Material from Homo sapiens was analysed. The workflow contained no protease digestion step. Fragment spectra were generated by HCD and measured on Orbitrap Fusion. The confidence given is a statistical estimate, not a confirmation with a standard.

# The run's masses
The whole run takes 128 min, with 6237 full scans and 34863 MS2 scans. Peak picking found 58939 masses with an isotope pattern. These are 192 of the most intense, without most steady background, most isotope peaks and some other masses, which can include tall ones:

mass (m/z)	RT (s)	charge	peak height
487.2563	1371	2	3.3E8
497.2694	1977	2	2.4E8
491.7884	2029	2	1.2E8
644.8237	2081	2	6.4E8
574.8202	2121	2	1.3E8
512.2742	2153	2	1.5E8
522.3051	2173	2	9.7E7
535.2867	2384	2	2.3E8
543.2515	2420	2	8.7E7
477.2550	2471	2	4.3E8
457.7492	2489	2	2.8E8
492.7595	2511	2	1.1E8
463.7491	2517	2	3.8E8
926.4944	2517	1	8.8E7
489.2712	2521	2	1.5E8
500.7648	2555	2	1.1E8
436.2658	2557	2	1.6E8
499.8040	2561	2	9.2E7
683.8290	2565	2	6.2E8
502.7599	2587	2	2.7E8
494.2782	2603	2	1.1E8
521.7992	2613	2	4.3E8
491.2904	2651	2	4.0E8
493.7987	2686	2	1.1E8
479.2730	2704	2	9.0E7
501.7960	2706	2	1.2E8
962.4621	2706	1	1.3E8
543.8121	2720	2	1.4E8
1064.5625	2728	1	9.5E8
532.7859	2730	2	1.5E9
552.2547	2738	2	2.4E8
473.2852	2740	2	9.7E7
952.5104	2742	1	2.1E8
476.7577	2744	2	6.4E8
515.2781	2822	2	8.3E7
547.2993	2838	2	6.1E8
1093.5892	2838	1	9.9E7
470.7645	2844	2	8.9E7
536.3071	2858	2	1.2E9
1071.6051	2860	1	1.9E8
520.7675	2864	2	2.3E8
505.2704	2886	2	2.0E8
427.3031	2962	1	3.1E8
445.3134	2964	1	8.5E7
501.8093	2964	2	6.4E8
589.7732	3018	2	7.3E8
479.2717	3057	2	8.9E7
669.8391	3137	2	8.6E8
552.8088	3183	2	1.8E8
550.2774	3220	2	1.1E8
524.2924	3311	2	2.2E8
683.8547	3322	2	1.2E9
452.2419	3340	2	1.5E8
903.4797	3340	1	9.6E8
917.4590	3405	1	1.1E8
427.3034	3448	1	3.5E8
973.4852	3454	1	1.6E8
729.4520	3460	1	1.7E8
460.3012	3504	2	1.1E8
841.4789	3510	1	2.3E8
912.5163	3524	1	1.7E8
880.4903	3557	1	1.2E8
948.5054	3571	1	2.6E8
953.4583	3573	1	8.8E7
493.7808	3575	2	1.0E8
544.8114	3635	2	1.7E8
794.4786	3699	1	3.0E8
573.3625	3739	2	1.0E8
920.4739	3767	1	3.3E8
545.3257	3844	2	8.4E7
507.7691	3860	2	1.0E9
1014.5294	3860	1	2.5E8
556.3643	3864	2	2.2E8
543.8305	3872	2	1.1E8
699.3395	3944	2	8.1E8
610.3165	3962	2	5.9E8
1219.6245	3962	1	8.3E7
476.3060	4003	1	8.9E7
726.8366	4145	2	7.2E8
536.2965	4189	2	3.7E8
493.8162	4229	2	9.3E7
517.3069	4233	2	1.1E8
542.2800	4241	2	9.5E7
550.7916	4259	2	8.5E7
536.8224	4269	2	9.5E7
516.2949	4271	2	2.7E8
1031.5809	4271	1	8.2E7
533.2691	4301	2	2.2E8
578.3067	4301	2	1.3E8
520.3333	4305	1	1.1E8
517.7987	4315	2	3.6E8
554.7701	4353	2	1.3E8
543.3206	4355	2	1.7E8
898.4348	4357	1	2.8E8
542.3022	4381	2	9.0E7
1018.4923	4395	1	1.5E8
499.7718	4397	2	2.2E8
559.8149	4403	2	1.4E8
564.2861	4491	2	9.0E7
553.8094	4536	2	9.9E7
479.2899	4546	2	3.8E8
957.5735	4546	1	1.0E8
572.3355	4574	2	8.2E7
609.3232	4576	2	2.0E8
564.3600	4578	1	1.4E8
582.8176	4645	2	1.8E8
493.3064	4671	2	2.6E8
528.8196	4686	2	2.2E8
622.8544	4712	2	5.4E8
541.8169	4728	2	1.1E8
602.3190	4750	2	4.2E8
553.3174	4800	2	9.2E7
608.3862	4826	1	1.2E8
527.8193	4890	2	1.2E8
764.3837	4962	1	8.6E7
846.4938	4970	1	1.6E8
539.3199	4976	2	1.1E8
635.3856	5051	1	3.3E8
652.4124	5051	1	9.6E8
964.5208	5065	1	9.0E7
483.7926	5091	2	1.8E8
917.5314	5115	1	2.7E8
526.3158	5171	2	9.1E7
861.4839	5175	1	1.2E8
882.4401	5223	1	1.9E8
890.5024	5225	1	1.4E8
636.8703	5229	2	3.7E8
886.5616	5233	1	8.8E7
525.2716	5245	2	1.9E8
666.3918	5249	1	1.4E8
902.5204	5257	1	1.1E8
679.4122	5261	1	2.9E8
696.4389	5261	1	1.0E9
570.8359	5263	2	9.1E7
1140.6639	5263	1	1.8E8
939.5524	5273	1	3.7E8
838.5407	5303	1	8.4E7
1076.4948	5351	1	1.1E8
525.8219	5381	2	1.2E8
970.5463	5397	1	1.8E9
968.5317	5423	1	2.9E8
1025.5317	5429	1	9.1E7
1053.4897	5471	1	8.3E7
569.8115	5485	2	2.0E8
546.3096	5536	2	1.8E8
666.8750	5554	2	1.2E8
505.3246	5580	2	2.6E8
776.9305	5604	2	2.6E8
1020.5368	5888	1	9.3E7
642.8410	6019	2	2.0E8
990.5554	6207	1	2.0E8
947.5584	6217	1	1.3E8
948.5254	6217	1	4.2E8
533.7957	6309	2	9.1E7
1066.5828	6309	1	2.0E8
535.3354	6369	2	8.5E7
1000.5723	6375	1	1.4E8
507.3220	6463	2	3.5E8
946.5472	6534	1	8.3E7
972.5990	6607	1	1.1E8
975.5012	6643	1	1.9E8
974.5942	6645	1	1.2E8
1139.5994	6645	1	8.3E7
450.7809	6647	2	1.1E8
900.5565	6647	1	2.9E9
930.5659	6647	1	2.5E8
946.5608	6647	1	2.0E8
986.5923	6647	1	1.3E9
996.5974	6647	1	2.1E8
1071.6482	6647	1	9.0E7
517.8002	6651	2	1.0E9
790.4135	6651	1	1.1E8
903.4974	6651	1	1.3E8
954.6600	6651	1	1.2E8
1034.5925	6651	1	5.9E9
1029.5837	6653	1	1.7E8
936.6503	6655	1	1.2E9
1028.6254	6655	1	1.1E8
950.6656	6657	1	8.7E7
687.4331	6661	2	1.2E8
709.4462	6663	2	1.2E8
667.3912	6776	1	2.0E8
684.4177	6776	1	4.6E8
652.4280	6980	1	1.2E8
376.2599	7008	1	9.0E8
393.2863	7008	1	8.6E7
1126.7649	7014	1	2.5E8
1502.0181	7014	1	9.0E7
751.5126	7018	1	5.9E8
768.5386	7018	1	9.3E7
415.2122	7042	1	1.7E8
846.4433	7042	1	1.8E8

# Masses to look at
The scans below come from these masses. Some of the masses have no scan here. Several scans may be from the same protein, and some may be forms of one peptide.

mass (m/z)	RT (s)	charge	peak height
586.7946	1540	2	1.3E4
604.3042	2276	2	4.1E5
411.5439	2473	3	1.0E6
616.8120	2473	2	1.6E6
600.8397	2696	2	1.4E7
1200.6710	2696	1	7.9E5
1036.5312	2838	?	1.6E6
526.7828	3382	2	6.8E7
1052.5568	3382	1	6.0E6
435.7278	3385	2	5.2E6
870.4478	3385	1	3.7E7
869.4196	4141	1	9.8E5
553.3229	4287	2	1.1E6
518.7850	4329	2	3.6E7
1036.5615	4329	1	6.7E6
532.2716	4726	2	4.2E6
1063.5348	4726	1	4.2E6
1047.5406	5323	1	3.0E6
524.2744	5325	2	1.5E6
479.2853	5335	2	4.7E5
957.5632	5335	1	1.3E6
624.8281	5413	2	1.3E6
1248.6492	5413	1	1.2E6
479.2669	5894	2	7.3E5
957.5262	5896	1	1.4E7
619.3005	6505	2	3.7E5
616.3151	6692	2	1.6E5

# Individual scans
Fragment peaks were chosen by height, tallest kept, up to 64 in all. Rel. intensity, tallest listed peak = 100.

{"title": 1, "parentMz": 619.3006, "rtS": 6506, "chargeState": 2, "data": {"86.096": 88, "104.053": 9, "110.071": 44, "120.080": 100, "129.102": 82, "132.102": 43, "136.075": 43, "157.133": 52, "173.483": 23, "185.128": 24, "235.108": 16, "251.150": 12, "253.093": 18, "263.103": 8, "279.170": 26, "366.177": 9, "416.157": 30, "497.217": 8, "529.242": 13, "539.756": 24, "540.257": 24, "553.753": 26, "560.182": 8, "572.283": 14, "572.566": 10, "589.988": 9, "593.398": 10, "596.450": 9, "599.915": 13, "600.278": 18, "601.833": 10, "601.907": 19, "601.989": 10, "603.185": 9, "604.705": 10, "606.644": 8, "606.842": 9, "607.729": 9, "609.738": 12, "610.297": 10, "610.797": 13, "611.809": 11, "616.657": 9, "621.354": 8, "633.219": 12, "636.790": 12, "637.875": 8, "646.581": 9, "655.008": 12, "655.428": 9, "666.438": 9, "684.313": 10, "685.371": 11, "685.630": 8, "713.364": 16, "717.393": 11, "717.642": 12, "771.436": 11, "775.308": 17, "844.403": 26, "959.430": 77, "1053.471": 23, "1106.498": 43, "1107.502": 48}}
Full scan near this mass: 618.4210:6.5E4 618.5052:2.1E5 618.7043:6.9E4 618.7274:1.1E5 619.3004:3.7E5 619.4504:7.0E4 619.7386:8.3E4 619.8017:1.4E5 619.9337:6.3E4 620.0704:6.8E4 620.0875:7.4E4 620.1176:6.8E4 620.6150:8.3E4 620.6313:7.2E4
ID: ALYDHLMDFL
Assignment confidence: 99%
Peak annotations: 86.10 [L/I immonium]; 104.05 [M immonium]; 110.07 [H immonium]; 120.08 [F immonium]; 132.10 [y1+]; 136.08 [Y immonium]; 157.13 [a2+]; 185.13 [b2+]; 235.11 [int(DF-CO)]; 251.15 [int(HL)]; 253.09 [int(DH)]; 263.10 [int(DF)]; 279.17 [y2+]; 366.18 [int(DHL)]; 416.16 [int(YDH)]; 497.22 [int(DHLM)]; 529.24 [int(LYDH)]; 553.75 [b9++]; 572.28 [a5+]; 600.28 [b5+]; 610.30 [precursor-H2O++]; 610.80 [precursor-H2O++ iso1]; 685.37 [a6+]; 713.36 [b6+]; 844.40 [b7+]; 959.43 [b8+]; 1053.47 [y8+]; 1106.50 [b9+]; 1107.50 [b9+ iso1]

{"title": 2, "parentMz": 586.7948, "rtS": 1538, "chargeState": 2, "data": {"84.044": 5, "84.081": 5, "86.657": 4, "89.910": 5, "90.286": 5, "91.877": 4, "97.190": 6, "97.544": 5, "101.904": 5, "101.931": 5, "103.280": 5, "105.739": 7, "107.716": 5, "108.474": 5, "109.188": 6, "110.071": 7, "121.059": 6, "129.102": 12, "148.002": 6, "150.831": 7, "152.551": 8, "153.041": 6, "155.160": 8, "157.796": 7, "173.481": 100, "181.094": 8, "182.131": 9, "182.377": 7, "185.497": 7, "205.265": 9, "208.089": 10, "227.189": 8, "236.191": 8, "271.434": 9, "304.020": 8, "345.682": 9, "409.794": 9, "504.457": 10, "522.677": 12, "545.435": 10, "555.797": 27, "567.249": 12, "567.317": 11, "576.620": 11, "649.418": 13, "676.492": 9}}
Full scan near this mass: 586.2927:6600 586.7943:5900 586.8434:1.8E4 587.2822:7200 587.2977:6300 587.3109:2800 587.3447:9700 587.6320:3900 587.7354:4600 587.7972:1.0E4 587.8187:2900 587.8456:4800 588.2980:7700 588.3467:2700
ID: unassigned

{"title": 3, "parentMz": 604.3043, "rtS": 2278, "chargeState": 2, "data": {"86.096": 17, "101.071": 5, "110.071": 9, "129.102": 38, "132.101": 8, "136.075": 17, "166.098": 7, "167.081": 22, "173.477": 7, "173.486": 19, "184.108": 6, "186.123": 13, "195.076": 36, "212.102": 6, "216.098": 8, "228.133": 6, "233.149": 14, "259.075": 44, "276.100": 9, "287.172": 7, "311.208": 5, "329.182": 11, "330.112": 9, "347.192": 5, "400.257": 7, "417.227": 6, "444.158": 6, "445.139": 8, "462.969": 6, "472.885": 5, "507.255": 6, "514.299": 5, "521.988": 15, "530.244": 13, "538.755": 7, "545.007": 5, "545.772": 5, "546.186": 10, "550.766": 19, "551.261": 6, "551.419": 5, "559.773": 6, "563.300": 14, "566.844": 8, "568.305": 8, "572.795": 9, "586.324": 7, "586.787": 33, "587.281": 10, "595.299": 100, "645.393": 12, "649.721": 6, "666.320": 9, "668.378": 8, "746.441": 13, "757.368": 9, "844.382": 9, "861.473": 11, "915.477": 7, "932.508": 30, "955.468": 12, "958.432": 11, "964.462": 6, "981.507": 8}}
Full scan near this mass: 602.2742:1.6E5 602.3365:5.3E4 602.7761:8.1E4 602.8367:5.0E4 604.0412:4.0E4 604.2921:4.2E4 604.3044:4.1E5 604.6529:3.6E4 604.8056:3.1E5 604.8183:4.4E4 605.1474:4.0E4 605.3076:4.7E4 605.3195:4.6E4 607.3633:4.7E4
ID: QM(+15.99)ADTGKLNTL
Assignment confidence: 99%
Peak annotations: 86.10 [L/I immonium]; 101.07 [a1+]; 132.10 [y1+]; 186.12 [int(GK)]; 212.10 [b2-CH4SO+]; 216.10 [int(NT)]; 228.13 [int(LN)]; 233.15 [y2+]; 259.08 [b2-NH3+]; 276.10 [b2+]; 287.17 [int(TGK)]; 329.18 [y3-H2O+]; 330.11 [b3-NH3+]; 347.19 [y3+]; 400.26 [int(TGKL)]; 444.16 [b4-H2O+]; 445.14 [b4-NH3+]; 530.24 [b10-NH3++]; 538.76 [b10++]; 546.19 [b5-NH3+]; 595.30 [precursor-H2O++]; 645.39 [y6+]; 746.44 [y7+]; 844.38 [b8-NH3+]; 861.47 [y8+]; 915.48 [y9-NH3+]; 932.51 [y9+]; 958.43 [b9-NH3+]

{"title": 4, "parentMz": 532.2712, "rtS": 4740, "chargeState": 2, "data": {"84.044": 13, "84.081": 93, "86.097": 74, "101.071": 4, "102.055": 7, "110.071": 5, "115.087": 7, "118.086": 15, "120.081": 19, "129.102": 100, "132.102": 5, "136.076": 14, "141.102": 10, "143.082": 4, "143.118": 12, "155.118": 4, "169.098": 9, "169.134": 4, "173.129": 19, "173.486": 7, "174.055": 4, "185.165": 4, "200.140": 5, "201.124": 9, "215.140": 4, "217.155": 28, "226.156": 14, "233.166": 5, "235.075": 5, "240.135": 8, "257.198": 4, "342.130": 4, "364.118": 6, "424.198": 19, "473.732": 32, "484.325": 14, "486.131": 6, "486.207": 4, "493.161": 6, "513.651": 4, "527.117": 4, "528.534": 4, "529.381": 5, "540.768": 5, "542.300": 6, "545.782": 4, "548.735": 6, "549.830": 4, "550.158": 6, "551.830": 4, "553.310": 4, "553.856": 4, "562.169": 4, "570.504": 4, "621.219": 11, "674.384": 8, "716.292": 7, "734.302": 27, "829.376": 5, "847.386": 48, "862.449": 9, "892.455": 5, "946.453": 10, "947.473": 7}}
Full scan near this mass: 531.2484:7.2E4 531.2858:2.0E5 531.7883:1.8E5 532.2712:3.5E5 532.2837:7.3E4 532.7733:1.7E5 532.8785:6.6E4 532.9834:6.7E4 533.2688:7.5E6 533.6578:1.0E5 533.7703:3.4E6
ID: SM(+15.99)EEQLLVV
Assignment confidence: 99%
Peak annotations: 84.04 [E-H2O immonium]; 86.10 [L/I immonium]; 101.07 [Q immonium]; 102.06 [E immonium]; 118.09 [y1+]; 217.16 [y2+]; 235.08 [b2+]; 364.12 [b3+]; 493.16 [b4+]; 621.22 [b5+]; 716.29 [b6-H2O+]; 734.30 [b6+]; 829.38 [b7-H2O+]; 847.39 [b7+]; 946.45 [b8+]

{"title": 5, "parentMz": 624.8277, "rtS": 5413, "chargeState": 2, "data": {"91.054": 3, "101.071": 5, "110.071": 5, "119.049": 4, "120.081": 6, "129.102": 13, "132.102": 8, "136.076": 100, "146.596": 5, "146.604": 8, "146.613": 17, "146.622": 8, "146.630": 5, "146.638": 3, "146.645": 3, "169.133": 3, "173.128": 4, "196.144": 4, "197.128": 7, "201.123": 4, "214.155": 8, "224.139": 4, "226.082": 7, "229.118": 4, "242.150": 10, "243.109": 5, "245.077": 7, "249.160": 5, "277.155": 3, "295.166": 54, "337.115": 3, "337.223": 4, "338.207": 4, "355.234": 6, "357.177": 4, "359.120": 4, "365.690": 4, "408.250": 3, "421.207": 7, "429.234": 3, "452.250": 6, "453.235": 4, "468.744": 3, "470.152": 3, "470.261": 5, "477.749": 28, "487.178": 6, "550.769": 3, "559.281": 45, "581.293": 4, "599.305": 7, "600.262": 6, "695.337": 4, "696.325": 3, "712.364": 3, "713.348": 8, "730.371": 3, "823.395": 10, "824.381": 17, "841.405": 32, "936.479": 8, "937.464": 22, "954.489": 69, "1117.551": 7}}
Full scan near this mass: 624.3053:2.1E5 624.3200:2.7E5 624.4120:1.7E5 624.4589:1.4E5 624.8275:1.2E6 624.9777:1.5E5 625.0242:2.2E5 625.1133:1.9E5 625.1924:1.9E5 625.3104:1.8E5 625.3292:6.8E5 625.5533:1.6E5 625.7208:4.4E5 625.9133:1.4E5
ID: QLIDENQLYL
Assignment confidence: 99%
Peak annotations: 101.07 [a1+]; 132.10 [y1+]; 136.08 [Y immonium]; 201.12 [int(ID-CO)]; 214.16 [a2+]; 224.14 [b2-H2O+]; 229.12 [int(ID)]; 242.15 [b2+]; 243.11 [int(NQ)]; 245.08 [int(DE)]; 277.16 [y2-H2O+]; 295.17 [y2+]; 337.22 [b3-H2O+]; 338.21 [b3-NH3+]; 355.23 [b3+]; 359.12 [int(DEN)]; 408.25 [y3+]; 452.25 [b4-H2O+]; 453.24 [b4-NH3+]; 470.26 [b4+]; 487.18 [int(DENQ)]; 581.29 [b5-H2O+]; 599.31 [b5+]; 695.34 [b6-H2O+]; 696.33 [b6-NH3+]; 713.35 [b6+]; 823.40 [b7-H2O+]; 824.38 [b7-NH3+]; 841.41 [b7+]; 936.48 [b8-H2O+]; 937.46 [b8-NH3+]; 954.49 [b8+]; 1117.55 [b9+]

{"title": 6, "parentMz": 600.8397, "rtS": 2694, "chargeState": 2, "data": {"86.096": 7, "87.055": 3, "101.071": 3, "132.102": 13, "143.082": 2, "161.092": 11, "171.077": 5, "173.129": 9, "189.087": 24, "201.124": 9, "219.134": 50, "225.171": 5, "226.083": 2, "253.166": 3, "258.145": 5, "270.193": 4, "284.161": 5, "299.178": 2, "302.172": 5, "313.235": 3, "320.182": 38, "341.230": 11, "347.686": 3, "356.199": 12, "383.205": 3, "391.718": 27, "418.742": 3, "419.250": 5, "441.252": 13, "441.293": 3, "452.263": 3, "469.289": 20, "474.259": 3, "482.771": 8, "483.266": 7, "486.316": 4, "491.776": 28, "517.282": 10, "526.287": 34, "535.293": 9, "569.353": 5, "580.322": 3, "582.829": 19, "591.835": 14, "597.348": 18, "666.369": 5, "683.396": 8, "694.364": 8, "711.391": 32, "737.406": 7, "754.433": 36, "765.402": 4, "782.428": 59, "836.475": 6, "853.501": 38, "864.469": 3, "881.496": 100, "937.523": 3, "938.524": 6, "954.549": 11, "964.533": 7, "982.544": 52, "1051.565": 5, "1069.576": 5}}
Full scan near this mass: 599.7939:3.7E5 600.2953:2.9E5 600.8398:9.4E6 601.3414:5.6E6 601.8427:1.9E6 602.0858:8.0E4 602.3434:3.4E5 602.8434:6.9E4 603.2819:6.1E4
ID: RLAQQNAVTSL
Assignment confidence: 99%
Peak annotations: 86.10 [L/I immonium]; 87.06 [N immonium]; 101.07 [Q immonium]; 132.10 [y1+]; 161.09 [int(TS-CO)]; 171.08 [int(TS-H2O)]; 189.09 [int(TS)]; 201.12 [y2-H2O+]; 219.13 [y2+]; 253.17 [b2-NH3+]; 270.19 [b2+]; 299.18 [b5++]; 302.17 [y3-H2O+]; 313.24 [a3+]; 320.18 [y3+]; 341.23 [b3+]; 347.69 [b6-NH3++]; 356.20 [b6++]; 383.21 [b7-NH3++]; 391.72 [b7++]; 419.25 [y4+]; 441.25 [b8++]; 441.29 [a4+]; 452.26 [b4-NH3+]; 469.29 [b4+]; 482.77 [b9-H2O++]; 483.27 [b9-NH3++]; 491.78 [b9++]; 526.29 [b10-H2O++]; 535.29 [b10++]; 569.35 [a5+]; 580.32 [b5-NH3+]; 591.84 [precursor-H2O++]; 597.35 [b5+]; 683.40 [a6+]; 694.36 [b6-NH3+]; 711.39 [b6+]; 754.43 [a7+]; 765.40 [b7-NH3+]; 782.43 [b7+]; 853.50 [a8+]; 864.47 [b8-NH3+]; 881.50 [b8+]; 954.55 [a9+]; 964.53 [b9-H2O+]; 982.54 [b9+]; 1051.57 [b10-H2O+]; 1069.58 [b10+]

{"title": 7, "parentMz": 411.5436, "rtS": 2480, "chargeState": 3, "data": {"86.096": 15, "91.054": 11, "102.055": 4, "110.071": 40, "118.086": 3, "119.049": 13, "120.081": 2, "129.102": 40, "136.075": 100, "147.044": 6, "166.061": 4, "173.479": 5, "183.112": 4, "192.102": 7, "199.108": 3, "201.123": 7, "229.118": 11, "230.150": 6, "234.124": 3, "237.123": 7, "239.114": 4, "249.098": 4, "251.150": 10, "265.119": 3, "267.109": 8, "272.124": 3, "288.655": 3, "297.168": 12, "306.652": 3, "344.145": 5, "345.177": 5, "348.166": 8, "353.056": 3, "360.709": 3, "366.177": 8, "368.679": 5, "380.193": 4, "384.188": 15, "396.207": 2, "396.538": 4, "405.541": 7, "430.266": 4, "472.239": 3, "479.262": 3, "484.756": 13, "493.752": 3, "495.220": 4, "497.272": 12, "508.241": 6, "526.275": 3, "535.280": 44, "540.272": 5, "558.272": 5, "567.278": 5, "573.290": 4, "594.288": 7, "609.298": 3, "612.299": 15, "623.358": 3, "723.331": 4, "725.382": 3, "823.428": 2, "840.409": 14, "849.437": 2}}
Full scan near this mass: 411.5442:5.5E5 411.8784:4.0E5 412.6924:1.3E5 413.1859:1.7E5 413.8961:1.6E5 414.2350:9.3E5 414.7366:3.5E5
ID: YTKDIDIHEV
Assignment confidence: 99%
Peak annotations: 86.10 [L/I immonium]; 102.06 [E immonium]; 110.07 [H immonium]; 118.09 [y1+]; 136.08 [Y immonium]; 229.12 [y2-H2O+]; 230.15 [int(TK)]; 237.12 [a2+]; 239.11 [int(HE-CO)]; 249.10 [int(HE-H2O)]; 251.15 [int(IH)]; 265.12 [b2+]; 267.11 [int(HE)]; 306.65 [y5++]; 344.15 [int(DID)]; 345.18 [int(TKD)]; 366.18 [y3-H2O+]; 368.68 [b6++]; 380.19 [int(IHE)]; 384.19 [y3+]; 405.54 [precursor-H2O+++]; 472.24 [int(KDID)]; 479.26 [y4-H2O+]; 484.76 [y8++]; 493.75 [b8++]; 495.22 [int(DIHE)]; 497.27 [y4+]; 508.24 [b4+]; 526.28 [y9-H2O++]; 535.28 [y9++]; 558.27 [b9++]; 594.29 [y5-H2O+]; 612.30 [y5+]; 725.38 [y6+]; 840.41 [y7+]; 849.44 [b7+]

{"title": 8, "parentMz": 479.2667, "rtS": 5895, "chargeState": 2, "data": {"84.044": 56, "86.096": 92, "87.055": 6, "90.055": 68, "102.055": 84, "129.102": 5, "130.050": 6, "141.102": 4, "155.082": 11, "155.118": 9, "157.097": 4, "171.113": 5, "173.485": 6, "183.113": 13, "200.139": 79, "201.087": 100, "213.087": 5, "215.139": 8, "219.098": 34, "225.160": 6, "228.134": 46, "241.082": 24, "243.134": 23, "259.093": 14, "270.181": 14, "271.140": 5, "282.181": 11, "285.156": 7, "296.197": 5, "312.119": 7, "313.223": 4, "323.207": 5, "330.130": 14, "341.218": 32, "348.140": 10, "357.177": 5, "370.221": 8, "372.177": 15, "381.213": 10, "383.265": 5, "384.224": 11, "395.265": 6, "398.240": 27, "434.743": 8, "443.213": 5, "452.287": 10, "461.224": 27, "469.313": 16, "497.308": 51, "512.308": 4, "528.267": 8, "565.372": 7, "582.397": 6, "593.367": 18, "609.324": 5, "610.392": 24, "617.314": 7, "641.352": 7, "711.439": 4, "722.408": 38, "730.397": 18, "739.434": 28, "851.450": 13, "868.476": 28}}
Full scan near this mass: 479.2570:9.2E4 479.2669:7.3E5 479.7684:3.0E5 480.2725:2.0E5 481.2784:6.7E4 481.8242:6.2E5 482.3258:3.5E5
ID: NLLGVLEEA
Assignment confidence: 99%
Peak annotations: 84.04 [E-H2O immonium]; 86.10 [L/I immonium]; 87.06 [a1+]; 90.06 [y1+]; 102.06 [E immonium]; 129.10 [int(GV-CO)]; 157.10 [int(GV)]; 171.11 [int(LG)]; 200.14 [a2+]; 201.09 [y2-H2O+]; 215.14 [int(LE-CO)]; 219.10 [y2+]; 228.13 [b2+]; 241.08 [int(EE-H2O)]; 243.13 [int(LE)]; 259.09 [int(EE)]; 270.18 [int(LGV)]; 313.22 [a3+]; 323.21 [b3-H2O+]; 330.13 [y3-H2O+]; 341.22 [b3+]; 348.14 [y3+]; 372.18 [int(LEE)]; 381.21 [b4-NH3+]; 383.27 [int(LLGV)]; 398.24 [b4+]; 443.21 [y4-H2O+]; 461.22 [y4+]; 469.31 [a5+]; 497.31 [b5+]; 582.40 [a6+]; 593.37 [b6-NH3+]; 610.39 [b6+]; 617.31 [y6+]; 711.44 [a7+]; 722.41 [b7-NH3+]; 730.40 [y7+]; 739.43 [b7+]; 851.45 [b8-NH3+]; 868.48 [b8+]

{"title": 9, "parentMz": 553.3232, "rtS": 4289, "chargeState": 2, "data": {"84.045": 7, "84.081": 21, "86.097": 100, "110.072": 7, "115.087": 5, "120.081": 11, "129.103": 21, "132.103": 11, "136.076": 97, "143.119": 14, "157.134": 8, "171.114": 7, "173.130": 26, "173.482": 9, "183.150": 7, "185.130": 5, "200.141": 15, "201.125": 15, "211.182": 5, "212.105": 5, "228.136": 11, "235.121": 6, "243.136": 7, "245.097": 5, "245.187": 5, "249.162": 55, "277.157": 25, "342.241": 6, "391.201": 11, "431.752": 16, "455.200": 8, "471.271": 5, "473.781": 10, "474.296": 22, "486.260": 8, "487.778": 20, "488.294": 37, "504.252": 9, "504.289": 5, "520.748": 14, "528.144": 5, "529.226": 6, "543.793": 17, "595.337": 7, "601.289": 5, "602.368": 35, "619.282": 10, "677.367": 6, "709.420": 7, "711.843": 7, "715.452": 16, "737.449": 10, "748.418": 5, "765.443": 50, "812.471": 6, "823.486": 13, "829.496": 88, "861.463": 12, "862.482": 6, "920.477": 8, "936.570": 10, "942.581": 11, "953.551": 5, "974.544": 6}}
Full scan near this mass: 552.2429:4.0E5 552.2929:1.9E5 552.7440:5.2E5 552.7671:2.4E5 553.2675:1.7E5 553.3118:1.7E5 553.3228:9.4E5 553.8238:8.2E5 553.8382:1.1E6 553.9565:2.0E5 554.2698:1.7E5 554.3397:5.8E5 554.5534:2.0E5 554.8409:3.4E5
ID: YLNISRNLL
Assignment confidence: 99%
Peak annotations: 86.10 [L/I immonium]; 132.10 [y1+]; 136.08 [Y immonium]; 200.14 [int(LN-CO)]; 228.14 [int(LN)]; 245.19 [y2+]; 249.16 [a2+]; 277.16 [b2+]; 391.20 [b3+]; 471.27 [int(NISR)]; 487.78 [b8++]; 504.29 [b4+]; 602.37 [y5+]; 715.45 [y6+]; 812.47 [y7-NH3+]; 829.50 [y7+]; 861.46 [b7+]; 942.58 [y8+]; 974.54 [b8+]
Looks chimeric with: SLADVDPM(+15.99)QL, charge 2, m/z 552.77; its peaks: 201.13 [b2+]; 486.26 [b5+]; 504.25 [y4+]; 601.29 [b6+]; 619.28 [y5+]

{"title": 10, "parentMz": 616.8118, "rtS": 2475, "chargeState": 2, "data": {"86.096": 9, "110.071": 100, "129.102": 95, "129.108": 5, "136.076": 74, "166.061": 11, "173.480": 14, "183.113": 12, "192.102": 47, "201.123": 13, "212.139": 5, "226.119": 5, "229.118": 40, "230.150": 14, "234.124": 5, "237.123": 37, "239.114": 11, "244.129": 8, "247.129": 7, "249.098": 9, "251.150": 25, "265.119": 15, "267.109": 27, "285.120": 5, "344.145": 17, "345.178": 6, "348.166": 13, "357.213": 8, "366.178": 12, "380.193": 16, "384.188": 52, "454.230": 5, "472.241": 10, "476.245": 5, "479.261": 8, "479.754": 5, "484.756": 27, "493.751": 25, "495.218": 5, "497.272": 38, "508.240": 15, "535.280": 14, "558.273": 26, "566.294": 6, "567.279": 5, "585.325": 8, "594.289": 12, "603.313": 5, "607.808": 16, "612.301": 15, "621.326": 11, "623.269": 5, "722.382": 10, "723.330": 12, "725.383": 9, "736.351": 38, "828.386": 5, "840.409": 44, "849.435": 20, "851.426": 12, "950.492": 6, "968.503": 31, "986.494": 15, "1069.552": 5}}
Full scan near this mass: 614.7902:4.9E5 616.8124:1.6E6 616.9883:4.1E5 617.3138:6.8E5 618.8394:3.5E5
Same neutral mass as scan 7, at another charge and at about the same time. The peaks in common include that scan's b9++, y3+, y4+, y5+, y6+, y7+, y8++ and y9++.
ID: YTKDIDIHEV
Assignment confidence: 99%
Peak annotations: 86.10 [L/I immonium]; 110.07 [H immonium]; 136.08 [Y immonium]; 212.14 [int(TK-H2O)]; 229.12 [y2-H2O+]; 230.15 [int(TK)]; 237.12 [a2+]; 239.11 [int(HE-CO)]; 244.13 [int(KD)]; 247.13 [y2+]; 249.10 [int(HE-H2O)]; 251.15 [int(IH)]; 265.12 [b2+]; 267.11 [int(HE)]; 344.15 [int(DID)]; 345.18 [int(TKD)]; 357.21 [int(KDI)]; 366.18 [y3-H2O+]; 380.19 [int(IHE)]; 384.19 [y3+]; 472.24 [int(KDID)]; 476.25 [y8-NH3++]; 479.26 [y4-H2O+]; 484.76 [y8++]; 493.75 [b8++]; 495.22 [int(DIHE)]; 497.27 [y4+]; 508.24 [b4+]; 535.28 [y9++]; 558.27 [b9++]; 594.29 [y5-H2O+]; 603.31 [b5-H2O+]; 607.81 [precursor-H2O++]; 612.30 [y5+]; 621.33 [b5+]; 725.38 [y6+]; 736.35 [b6+]; 840.41 [y7+]; 849.44 [b7+]; 950.49 [y8-H2O+]; 968.50 [y8+]; 986.49 [b8+]; 1069.55 [y9+]

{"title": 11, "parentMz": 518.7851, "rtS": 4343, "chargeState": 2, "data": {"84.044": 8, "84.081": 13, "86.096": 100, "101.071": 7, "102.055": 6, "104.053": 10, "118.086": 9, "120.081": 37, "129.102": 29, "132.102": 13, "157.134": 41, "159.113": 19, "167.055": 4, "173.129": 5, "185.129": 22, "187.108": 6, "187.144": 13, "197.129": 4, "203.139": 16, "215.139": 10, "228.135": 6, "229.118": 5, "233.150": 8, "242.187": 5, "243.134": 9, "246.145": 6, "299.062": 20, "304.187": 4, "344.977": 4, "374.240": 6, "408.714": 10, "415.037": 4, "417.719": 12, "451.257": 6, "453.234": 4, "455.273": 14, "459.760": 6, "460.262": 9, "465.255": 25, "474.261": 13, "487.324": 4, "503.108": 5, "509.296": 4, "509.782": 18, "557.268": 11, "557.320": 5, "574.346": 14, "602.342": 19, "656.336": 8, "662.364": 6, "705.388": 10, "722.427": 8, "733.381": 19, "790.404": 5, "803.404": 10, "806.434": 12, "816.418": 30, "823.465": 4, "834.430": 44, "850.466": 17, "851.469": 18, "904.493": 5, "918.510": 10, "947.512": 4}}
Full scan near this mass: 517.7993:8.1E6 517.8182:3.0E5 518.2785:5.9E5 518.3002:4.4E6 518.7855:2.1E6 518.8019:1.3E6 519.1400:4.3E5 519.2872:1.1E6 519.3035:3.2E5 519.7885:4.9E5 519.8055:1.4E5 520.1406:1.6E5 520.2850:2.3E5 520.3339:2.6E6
ID: RLGQFMTLA
Assignment confidence: 98%
Peak annotations: 84.04 [Q-NH3 immonium]; 86.10 [L/I immonium]; 101.07 [Q immonium]; 104.05 [M immonium]; 120.08 [F immonium]; 185.13 [y2-H2O+]; 187.14 [int(TL-CO)]; 197.13 [int(TL-H2O)]; 203.14 [y2+]; 215.14 [int(TL)]; 304.19 [y3+]; 408.71 [b7-H2O++]; 417.72 [b7++]; 455.27 [b4+]; 465.26 [b8-H2O++]; 474.26 [b8++]; 509.78 [precursor-H2O++]; 574.35 [a5+]; 602.34 [b5+]; 705.39 [a6+]; 733.38 [b6+]; 806.43 [a7+]; 816.42 [b7-H2O+]; 834.43 [b7+]; 947.51 [b8+]

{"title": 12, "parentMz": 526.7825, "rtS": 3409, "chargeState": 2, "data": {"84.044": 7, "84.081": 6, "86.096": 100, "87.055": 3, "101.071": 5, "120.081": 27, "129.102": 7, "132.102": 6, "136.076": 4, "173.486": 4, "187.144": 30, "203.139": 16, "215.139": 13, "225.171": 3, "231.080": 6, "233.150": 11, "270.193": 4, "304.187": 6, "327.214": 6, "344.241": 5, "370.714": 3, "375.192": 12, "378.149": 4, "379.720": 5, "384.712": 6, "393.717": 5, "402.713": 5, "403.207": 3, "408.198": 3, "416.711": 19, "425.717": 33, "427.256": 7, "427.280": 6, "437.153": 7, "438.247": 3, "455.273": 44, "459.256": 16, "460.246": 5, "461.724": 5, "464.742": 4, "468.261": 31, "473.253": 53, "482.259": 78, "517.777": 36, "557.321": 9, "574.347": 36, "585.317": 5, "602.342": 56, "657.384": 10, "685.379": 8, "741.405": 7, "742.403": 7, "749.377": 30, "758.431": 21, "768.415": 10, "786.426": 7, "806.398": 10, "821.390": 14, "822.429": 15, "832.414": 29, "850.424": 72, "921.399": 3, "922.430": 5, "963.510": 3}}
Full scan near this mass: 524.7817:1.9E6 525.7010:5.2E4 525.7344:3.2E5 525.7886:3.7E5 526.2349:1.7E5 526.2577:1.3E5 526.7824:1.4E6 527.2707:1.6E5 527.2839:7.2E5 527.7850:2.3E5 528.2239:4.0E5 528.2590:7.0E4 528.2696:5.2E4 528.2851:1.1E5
Compared with scan 11, the neutral mass is about 15.99 Da heavier. Shared peaks include scan 11's b4+, b5+, y2+ and y3+. Shifted by that mass, divided by the ion's charge: that scan's b6+ to 749.38, b7+ to 850.42, b7++ to 425.72, b8+ to 963.51, b8++ to 482.26.
ID: RLGQFM(+15.99)TLA
Assignment confidence: 99%
Peak annotations: 84.04 [Q-NH3 immonium]; 86.10 [L/I immonium]; 101.07 [Q immonium]; 120.08 [F immonium]; 187.14 [int(TL-CO)]; 203.14 [y2+]; 215.14 [int(TL)]; 270.19 [b2+]; 304.19 [y3+]; 327.21 [b3+]; 375.19 [b6++]; 416.71 [b7-H2O++]; 425.72 [b7++]; 427.28 [a4+]; 438.25 [b4-NH3+]; 455.27 [b4+]; 473.25 [b8-H2O++]; 482.26 [b8++]; 517.78 [precursor-H2O++]; 574.35 [a5+]; 585.32 [b5-NH3+]; 602.34 [b5+]; 685.38 [b6-CH4SO+]; 749.38 [b6+]; 786.43 [b7-CH4SO+]; 822.43 [a7+]; 832.41 [b7-H2O+]; 850.42 [b7+]; 963.51 [b8+]

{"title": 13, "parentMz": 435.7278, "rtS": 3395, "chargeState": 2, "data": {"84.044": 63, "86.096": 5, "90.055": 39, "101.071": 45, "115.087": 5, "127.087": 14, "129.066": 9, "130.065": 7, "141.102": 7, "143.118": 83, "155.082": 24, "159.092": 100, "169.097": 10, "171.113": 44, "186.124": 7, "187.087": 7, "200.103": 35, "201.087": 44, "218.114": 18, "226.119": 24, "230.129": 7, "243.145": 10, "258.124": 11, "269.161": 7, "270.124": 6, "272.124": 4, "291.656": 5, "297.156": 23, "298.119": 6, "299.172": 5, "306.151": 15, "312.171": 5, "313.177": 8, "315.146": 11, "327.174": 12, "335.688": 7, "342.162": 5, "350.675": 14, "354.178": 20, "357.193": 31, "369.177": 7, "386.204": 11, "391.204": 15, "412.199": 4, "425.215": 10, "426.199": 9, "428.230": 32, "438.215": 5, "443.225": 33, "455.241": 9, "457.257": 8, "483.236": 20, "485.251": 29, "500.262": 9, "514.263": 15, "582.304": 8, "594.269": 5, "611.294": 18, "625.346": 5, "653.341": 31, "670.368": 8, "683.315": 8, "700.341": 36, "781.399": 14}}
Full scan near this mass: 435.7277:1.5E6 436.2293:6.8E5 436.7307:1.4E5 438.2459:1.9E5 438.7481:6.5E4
ID: AVWAGPAQA
Assignment confidence: 99%
Peak annotations: 84.04 [Q-NH3 immonium]; 90.06 [y1+]; 101.07 [Q immonium]; 127.09 [int(GP-CO)]; 129.07 [int(AG)]; 141.10 [int(PA-CO)]; 143.12 [a2+]; 155.08 [int(GP)]; 159.09 [W immonium]; 169.10 [int(PA)]; 171.11 [b2+]; 200.10 [y2-H2O+]; 201.09 [y2-NH3+]; 218.11 [y2+]; 226.12 [int(AGP)]; 230.13 [int(WA-CO)]; 258.12 [int(WA)]; 272.12 [y3-NH3+]; 297.16 [int(PAQ)]; 315.15 [int(WAG)]; 354.18 [int(GPAQ)]; 357.19 [b3+]; 369.18 [y4-NH3+]; 386.20 [y4+]; 412.20 [int(WAGP)]; 426.20 [y5-NH3+]; 428.23 [b4+]; 443.23 [y5+]; 457.26 [a5+]; 485.25 [b5+]; 514.26 [y6+]; 582.30 [b6+]; 625.35 [a7+]; 653.34 [b7+]; 683.32 [y7-NH3+]; 700.34 [y7+]; 781.40 [b8+]

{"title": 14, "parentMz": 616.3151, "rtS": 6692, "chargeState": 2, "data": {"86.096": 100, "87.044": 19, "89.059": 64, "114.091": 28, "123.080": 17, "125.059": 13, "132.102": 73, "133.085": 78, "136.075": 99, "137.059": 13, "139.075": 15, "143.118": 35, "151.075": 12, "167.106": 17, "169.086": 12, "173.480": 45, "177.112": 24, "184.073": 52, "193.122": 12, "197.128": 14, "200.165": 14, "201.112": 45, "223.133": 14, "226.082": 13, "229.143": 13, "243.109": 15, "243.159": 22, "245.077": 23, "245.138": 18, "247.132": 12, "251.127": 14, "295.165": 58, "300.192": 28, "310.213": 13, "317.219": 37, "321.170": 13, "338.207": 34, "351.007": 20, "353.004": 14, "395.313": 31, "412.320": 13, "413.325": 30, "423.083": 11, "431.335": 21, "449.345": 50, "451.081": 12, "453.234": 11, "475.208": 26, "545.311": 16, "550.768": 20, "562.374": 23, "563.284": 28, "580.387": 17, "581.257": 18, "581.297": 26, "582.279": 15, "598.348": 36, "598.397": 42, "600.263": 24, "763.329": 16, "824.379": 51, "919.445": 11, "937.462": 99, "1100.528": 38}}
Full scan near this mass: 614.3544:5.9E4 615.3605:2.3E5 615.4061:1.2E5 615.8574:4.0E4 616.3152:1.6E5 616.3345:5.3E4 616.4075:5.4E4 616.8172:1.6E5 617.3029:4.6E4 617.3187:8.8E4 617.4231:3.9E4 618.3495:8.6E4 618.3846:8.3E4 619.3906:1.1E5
Relative to scan 5, this peptide measures about 17.03 Da lighter. Shared peaks include that scan's y1+ and y2+. Moved by the same mass: that scan's b3+ to 338.21, b4+ to 453.23, b5+ to 582.28, b7+ to 824.38, b8+ to 937.46.
ID: (-17.03)-QLIDENQLYL
Assignment confidence: 99%
Peak annotations: 86.10 [L/I immonium]; 114.09 [y1-H2O+]; 132.10 [y1+]; 136.08 [Y immonium]; 197.13 [a2+]; 295.17 [y2+]; 310.21 [a3+]; 338.21 [b3+]; 453.23 [b4+]; 582.28 [b5+]; 824.38 [b7+]; 919.45 [b8-H2O+]; 937.46 [b8+]; 1100.53 [b9+]

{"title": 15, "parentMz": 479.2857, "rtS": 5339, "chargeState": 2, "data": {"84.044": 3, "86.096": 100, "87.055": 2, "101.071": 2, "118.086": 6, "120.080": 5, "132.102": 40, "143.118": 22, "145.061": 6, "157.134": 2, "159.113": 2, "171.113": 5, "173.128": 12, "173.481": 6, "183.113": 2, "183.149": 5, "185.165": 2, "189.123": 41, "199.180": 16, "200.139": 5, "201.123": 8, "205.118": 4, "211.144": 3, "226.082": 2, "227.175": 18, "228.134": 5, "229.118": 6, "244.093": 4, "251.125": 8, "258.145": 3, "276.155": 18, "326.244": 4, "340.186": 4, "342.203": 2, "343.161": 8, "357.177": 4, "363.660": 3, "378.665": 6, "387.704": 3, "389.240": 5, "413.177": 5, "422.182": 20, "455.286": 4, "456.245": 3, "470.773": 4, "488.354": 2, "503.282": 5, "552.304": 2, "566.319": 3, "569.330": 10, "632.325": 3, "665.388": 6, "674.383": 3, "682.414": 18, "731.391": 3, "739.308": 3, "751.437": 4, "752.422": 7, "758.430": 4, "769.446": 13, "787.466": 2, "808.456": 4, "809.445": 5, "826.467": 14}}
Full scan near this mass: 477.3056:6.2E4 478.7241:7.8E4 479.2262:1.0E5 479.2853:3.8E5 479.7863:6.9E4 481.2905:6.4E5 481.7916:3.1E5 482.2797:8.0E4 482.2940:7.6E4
ID: LLVENISGL
Assignment confidence: 99%
Peak annotations: 84.04 [E-H2O immonium]; 86.10 [L/I immonium]; 87.06 [N immonium]; 132.10 [y1+]; 145.06 [int(SG)]; 171.11 [y2-H2O+]; 173.13 [int(IS-CO)]; 183.11 [int(IS-H2O)]; 189.12 [y2+]; 199.18 [a2+]; 200.14 [int(NI-CO)]; 201.12 [int(IS)]; 226.08 [int(EN-H2O)]; 227.18 [b2+]; 228.13 [int(NI)]; 229.12 [int(VE)]; 244.09 [int(EN)]; 258.15 [y3-H2O+]; 276.16 [y3+]; 326.24 [b3+]; 342.20 [int(LVE)]; 343.16 [int(VEN)]; 357.18 [int(ENI)]; 389.24 [y4+]; 455.29 [b4+]; 456.25 [int(LVEN)]; 470.77 [precursor-NH3++]; 503.28 [y5+]; 552.30 [b5-NH3+]; 569.33 [b5+]; 632.33 [y6+]; 665.39 [b6-NH3+]; 682.41 [b6+]; 731.39 [y7+]; 751.44 [b7-H2O+]; 752.42 [b7-NH3+]; 769.45 [b7+]; 808.46 [b8-H2O+]; 809.45 [b8-NH3+]; 826.47 [b8+]

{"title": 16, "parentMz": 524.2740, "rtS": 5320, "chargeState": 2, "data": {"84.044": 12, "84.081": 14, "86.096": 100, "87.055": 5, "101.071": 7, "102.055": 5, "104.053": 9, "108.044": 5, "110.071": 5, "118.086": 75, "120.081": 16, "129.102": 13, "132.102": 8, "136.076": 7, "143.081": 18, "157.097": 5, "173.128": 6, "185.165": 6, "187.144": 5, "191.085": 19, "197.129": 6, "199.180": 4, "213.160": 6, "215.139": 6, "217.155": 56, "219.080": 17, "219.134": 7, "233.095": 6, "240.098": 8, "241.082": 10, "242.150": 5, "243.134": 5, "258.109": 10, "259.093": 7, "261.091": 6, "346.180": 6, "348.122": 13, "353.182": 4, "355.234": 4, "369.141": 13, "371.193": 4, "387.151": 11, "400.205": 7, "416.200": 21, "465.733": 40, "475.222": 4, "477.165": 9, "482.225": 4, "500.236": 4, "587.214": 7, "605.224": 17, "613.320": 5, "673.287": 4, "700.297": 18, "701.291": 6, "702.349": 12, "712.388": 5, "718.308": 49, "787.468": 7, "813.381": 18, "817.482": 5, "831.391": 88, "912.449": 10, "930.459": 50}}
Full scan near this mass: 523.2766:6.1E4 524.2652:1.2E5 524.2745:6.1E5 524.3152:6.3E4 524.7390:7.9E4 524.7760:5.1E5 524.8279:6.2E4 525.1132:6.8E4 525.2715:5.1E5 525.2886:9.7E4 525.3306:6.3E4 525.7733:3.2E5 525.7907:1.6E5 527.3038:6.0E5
Against scan 4, this peptide measures about 15.99 Da lighter. The peaks in common include scan 4's y1+ and y2+. Moved by the same mass: scan 4's b2+ to 219.08, b3+ to 348.12, b4+ to 477.17, b5+ to 605.22, b6+ to 718.31.
ID: SMEEQLLVV
Assignment confidence: 99%
Peak annotations: 84.04 [E-H2O immonium]; 86.10 [L/I immonium]; 101.07 [Q immonium]; 102.06 [E immonium]; 104.05 [M immonium]; 118.09 [y1+]; 185.17 [int(LV-CO)]; 191.09 [a2+]; 213.16 [int(LV)]; 217.16 [y2+]; 219.08 [b2+]; 233.10 [int(ME-CO)]; 240.10 [int(EQ-H2O)]; 241.08 [int(EE-H2O)]; 242.15 [int(QL)]; 258.11 [int(EQ)]; 259.09 [int(EE)]; 261.09 [int(ME)]; 348.12 [b3+]; 353.18 [int(EQL-H2O)]; 355.23 [int(QLL)]; 369.14 [int(EEQ-H2O)]; 371.19 [int(EQL)]; 387.15 [int(EEQ)]; 477.17 [b4+]; 500.24 [int(EEQL)]; 587.21 [b5-H2O+]; 605.22 [b5+]; 700.30 [b6-H2O+]; 718.31 [b6+]; 813.38 [b7-H2O+]; 831.39 [b7+]; 912.45 [b8-H2O+]; 930.46 [b8+]

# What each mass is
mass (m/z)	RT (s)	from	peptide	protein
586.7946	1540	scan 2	unknown	-
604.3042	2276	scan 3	QM(+15.99)ADTGKLNTL	HNRNPU
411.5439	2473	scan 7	YTKDIDIHEV	HNRNPU
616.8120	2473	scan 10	YTKDIDIHEV	HNRNPU
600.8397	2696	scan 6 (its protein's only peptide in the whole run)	RLAQQNAVTSL	PTK2B (rests on one peptide)
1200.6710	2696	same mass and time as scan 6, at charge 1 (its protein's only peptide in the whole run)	RLAQQNAVTSL	PTK2B (rests on one peptide)
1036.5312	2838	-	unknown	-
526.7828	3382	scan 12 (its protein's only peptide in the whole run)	RLGQFM(+15.99)TLA	STC2 (rests on one peptide)
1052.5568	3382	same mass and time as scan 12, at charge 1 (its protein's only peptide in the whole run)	RLGQFM(+15.99)TLA	STC2 (rests on one peptide)
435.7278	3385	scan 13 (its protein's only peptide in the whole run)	AVWAGPAQA	PPP1R15A (rests on one peptide)
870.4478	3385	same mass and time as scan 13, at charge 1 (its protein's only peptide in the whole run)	AVWAGPAQA	PPP1R15A (rests on one peptide)
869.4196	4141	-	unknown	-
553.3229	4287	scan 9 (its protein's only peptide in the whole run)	YLNISRNLL	LRCH2 (rests on one peptide)
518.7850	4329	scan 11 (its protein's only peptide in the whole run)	RLGQFMTLA	STC2 (rests on one peptide)
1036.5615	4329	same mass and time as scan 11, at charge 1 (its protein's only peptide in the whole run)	RLGQFMTLA	STC2 (rests on one peptide)
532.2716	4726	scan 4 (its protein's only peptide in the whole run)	SM(+15.99)EEQLLVV	NOP14 (rests on one peptide)
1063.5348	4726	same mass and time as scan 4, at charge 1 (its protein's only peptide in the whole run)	SM(+15.99)EEQLLVV	NOP14 (rests on one peptide)
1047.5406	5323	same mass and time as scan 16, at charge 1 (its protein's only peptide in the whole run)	SMEEQLLVV	NOP14 (rests on one peptide)
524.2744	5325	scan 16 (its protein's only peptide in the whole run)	SMEEQLLVV	NOP14 (rests on one peptide)
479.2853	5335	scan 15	LLVENISGL	PARP14
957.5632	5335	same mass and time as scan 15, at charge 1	LLVENISGL	PARP14
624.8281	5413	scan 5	QLIDENQLYL	TBCE
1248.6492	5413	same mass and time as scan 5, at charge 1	QLIDENQLYL	TBCE
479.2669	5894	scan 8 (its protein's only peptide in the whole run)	NLLGVLEEA	KCTD9 (rests on one peptide)
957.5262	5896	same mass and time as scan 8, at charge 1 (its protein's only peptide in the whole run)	NLLGVLEEA	KCTD9 (rests on one peptide)
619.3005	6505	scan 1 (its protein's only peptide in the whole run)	ALYDHLMDFL	C1QBP (rests on one peptide)
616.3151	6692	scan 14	(-17.03)-QLIDENQLYL	TBCE

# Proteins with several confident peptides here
- Scans 3, 7 and 10: 2 peptides of Heterogeneous nuclear ribonucleoprotein U (HNRNPU, Q00839). These scans cover residues 350-359 and 545-555 of its 825 residues.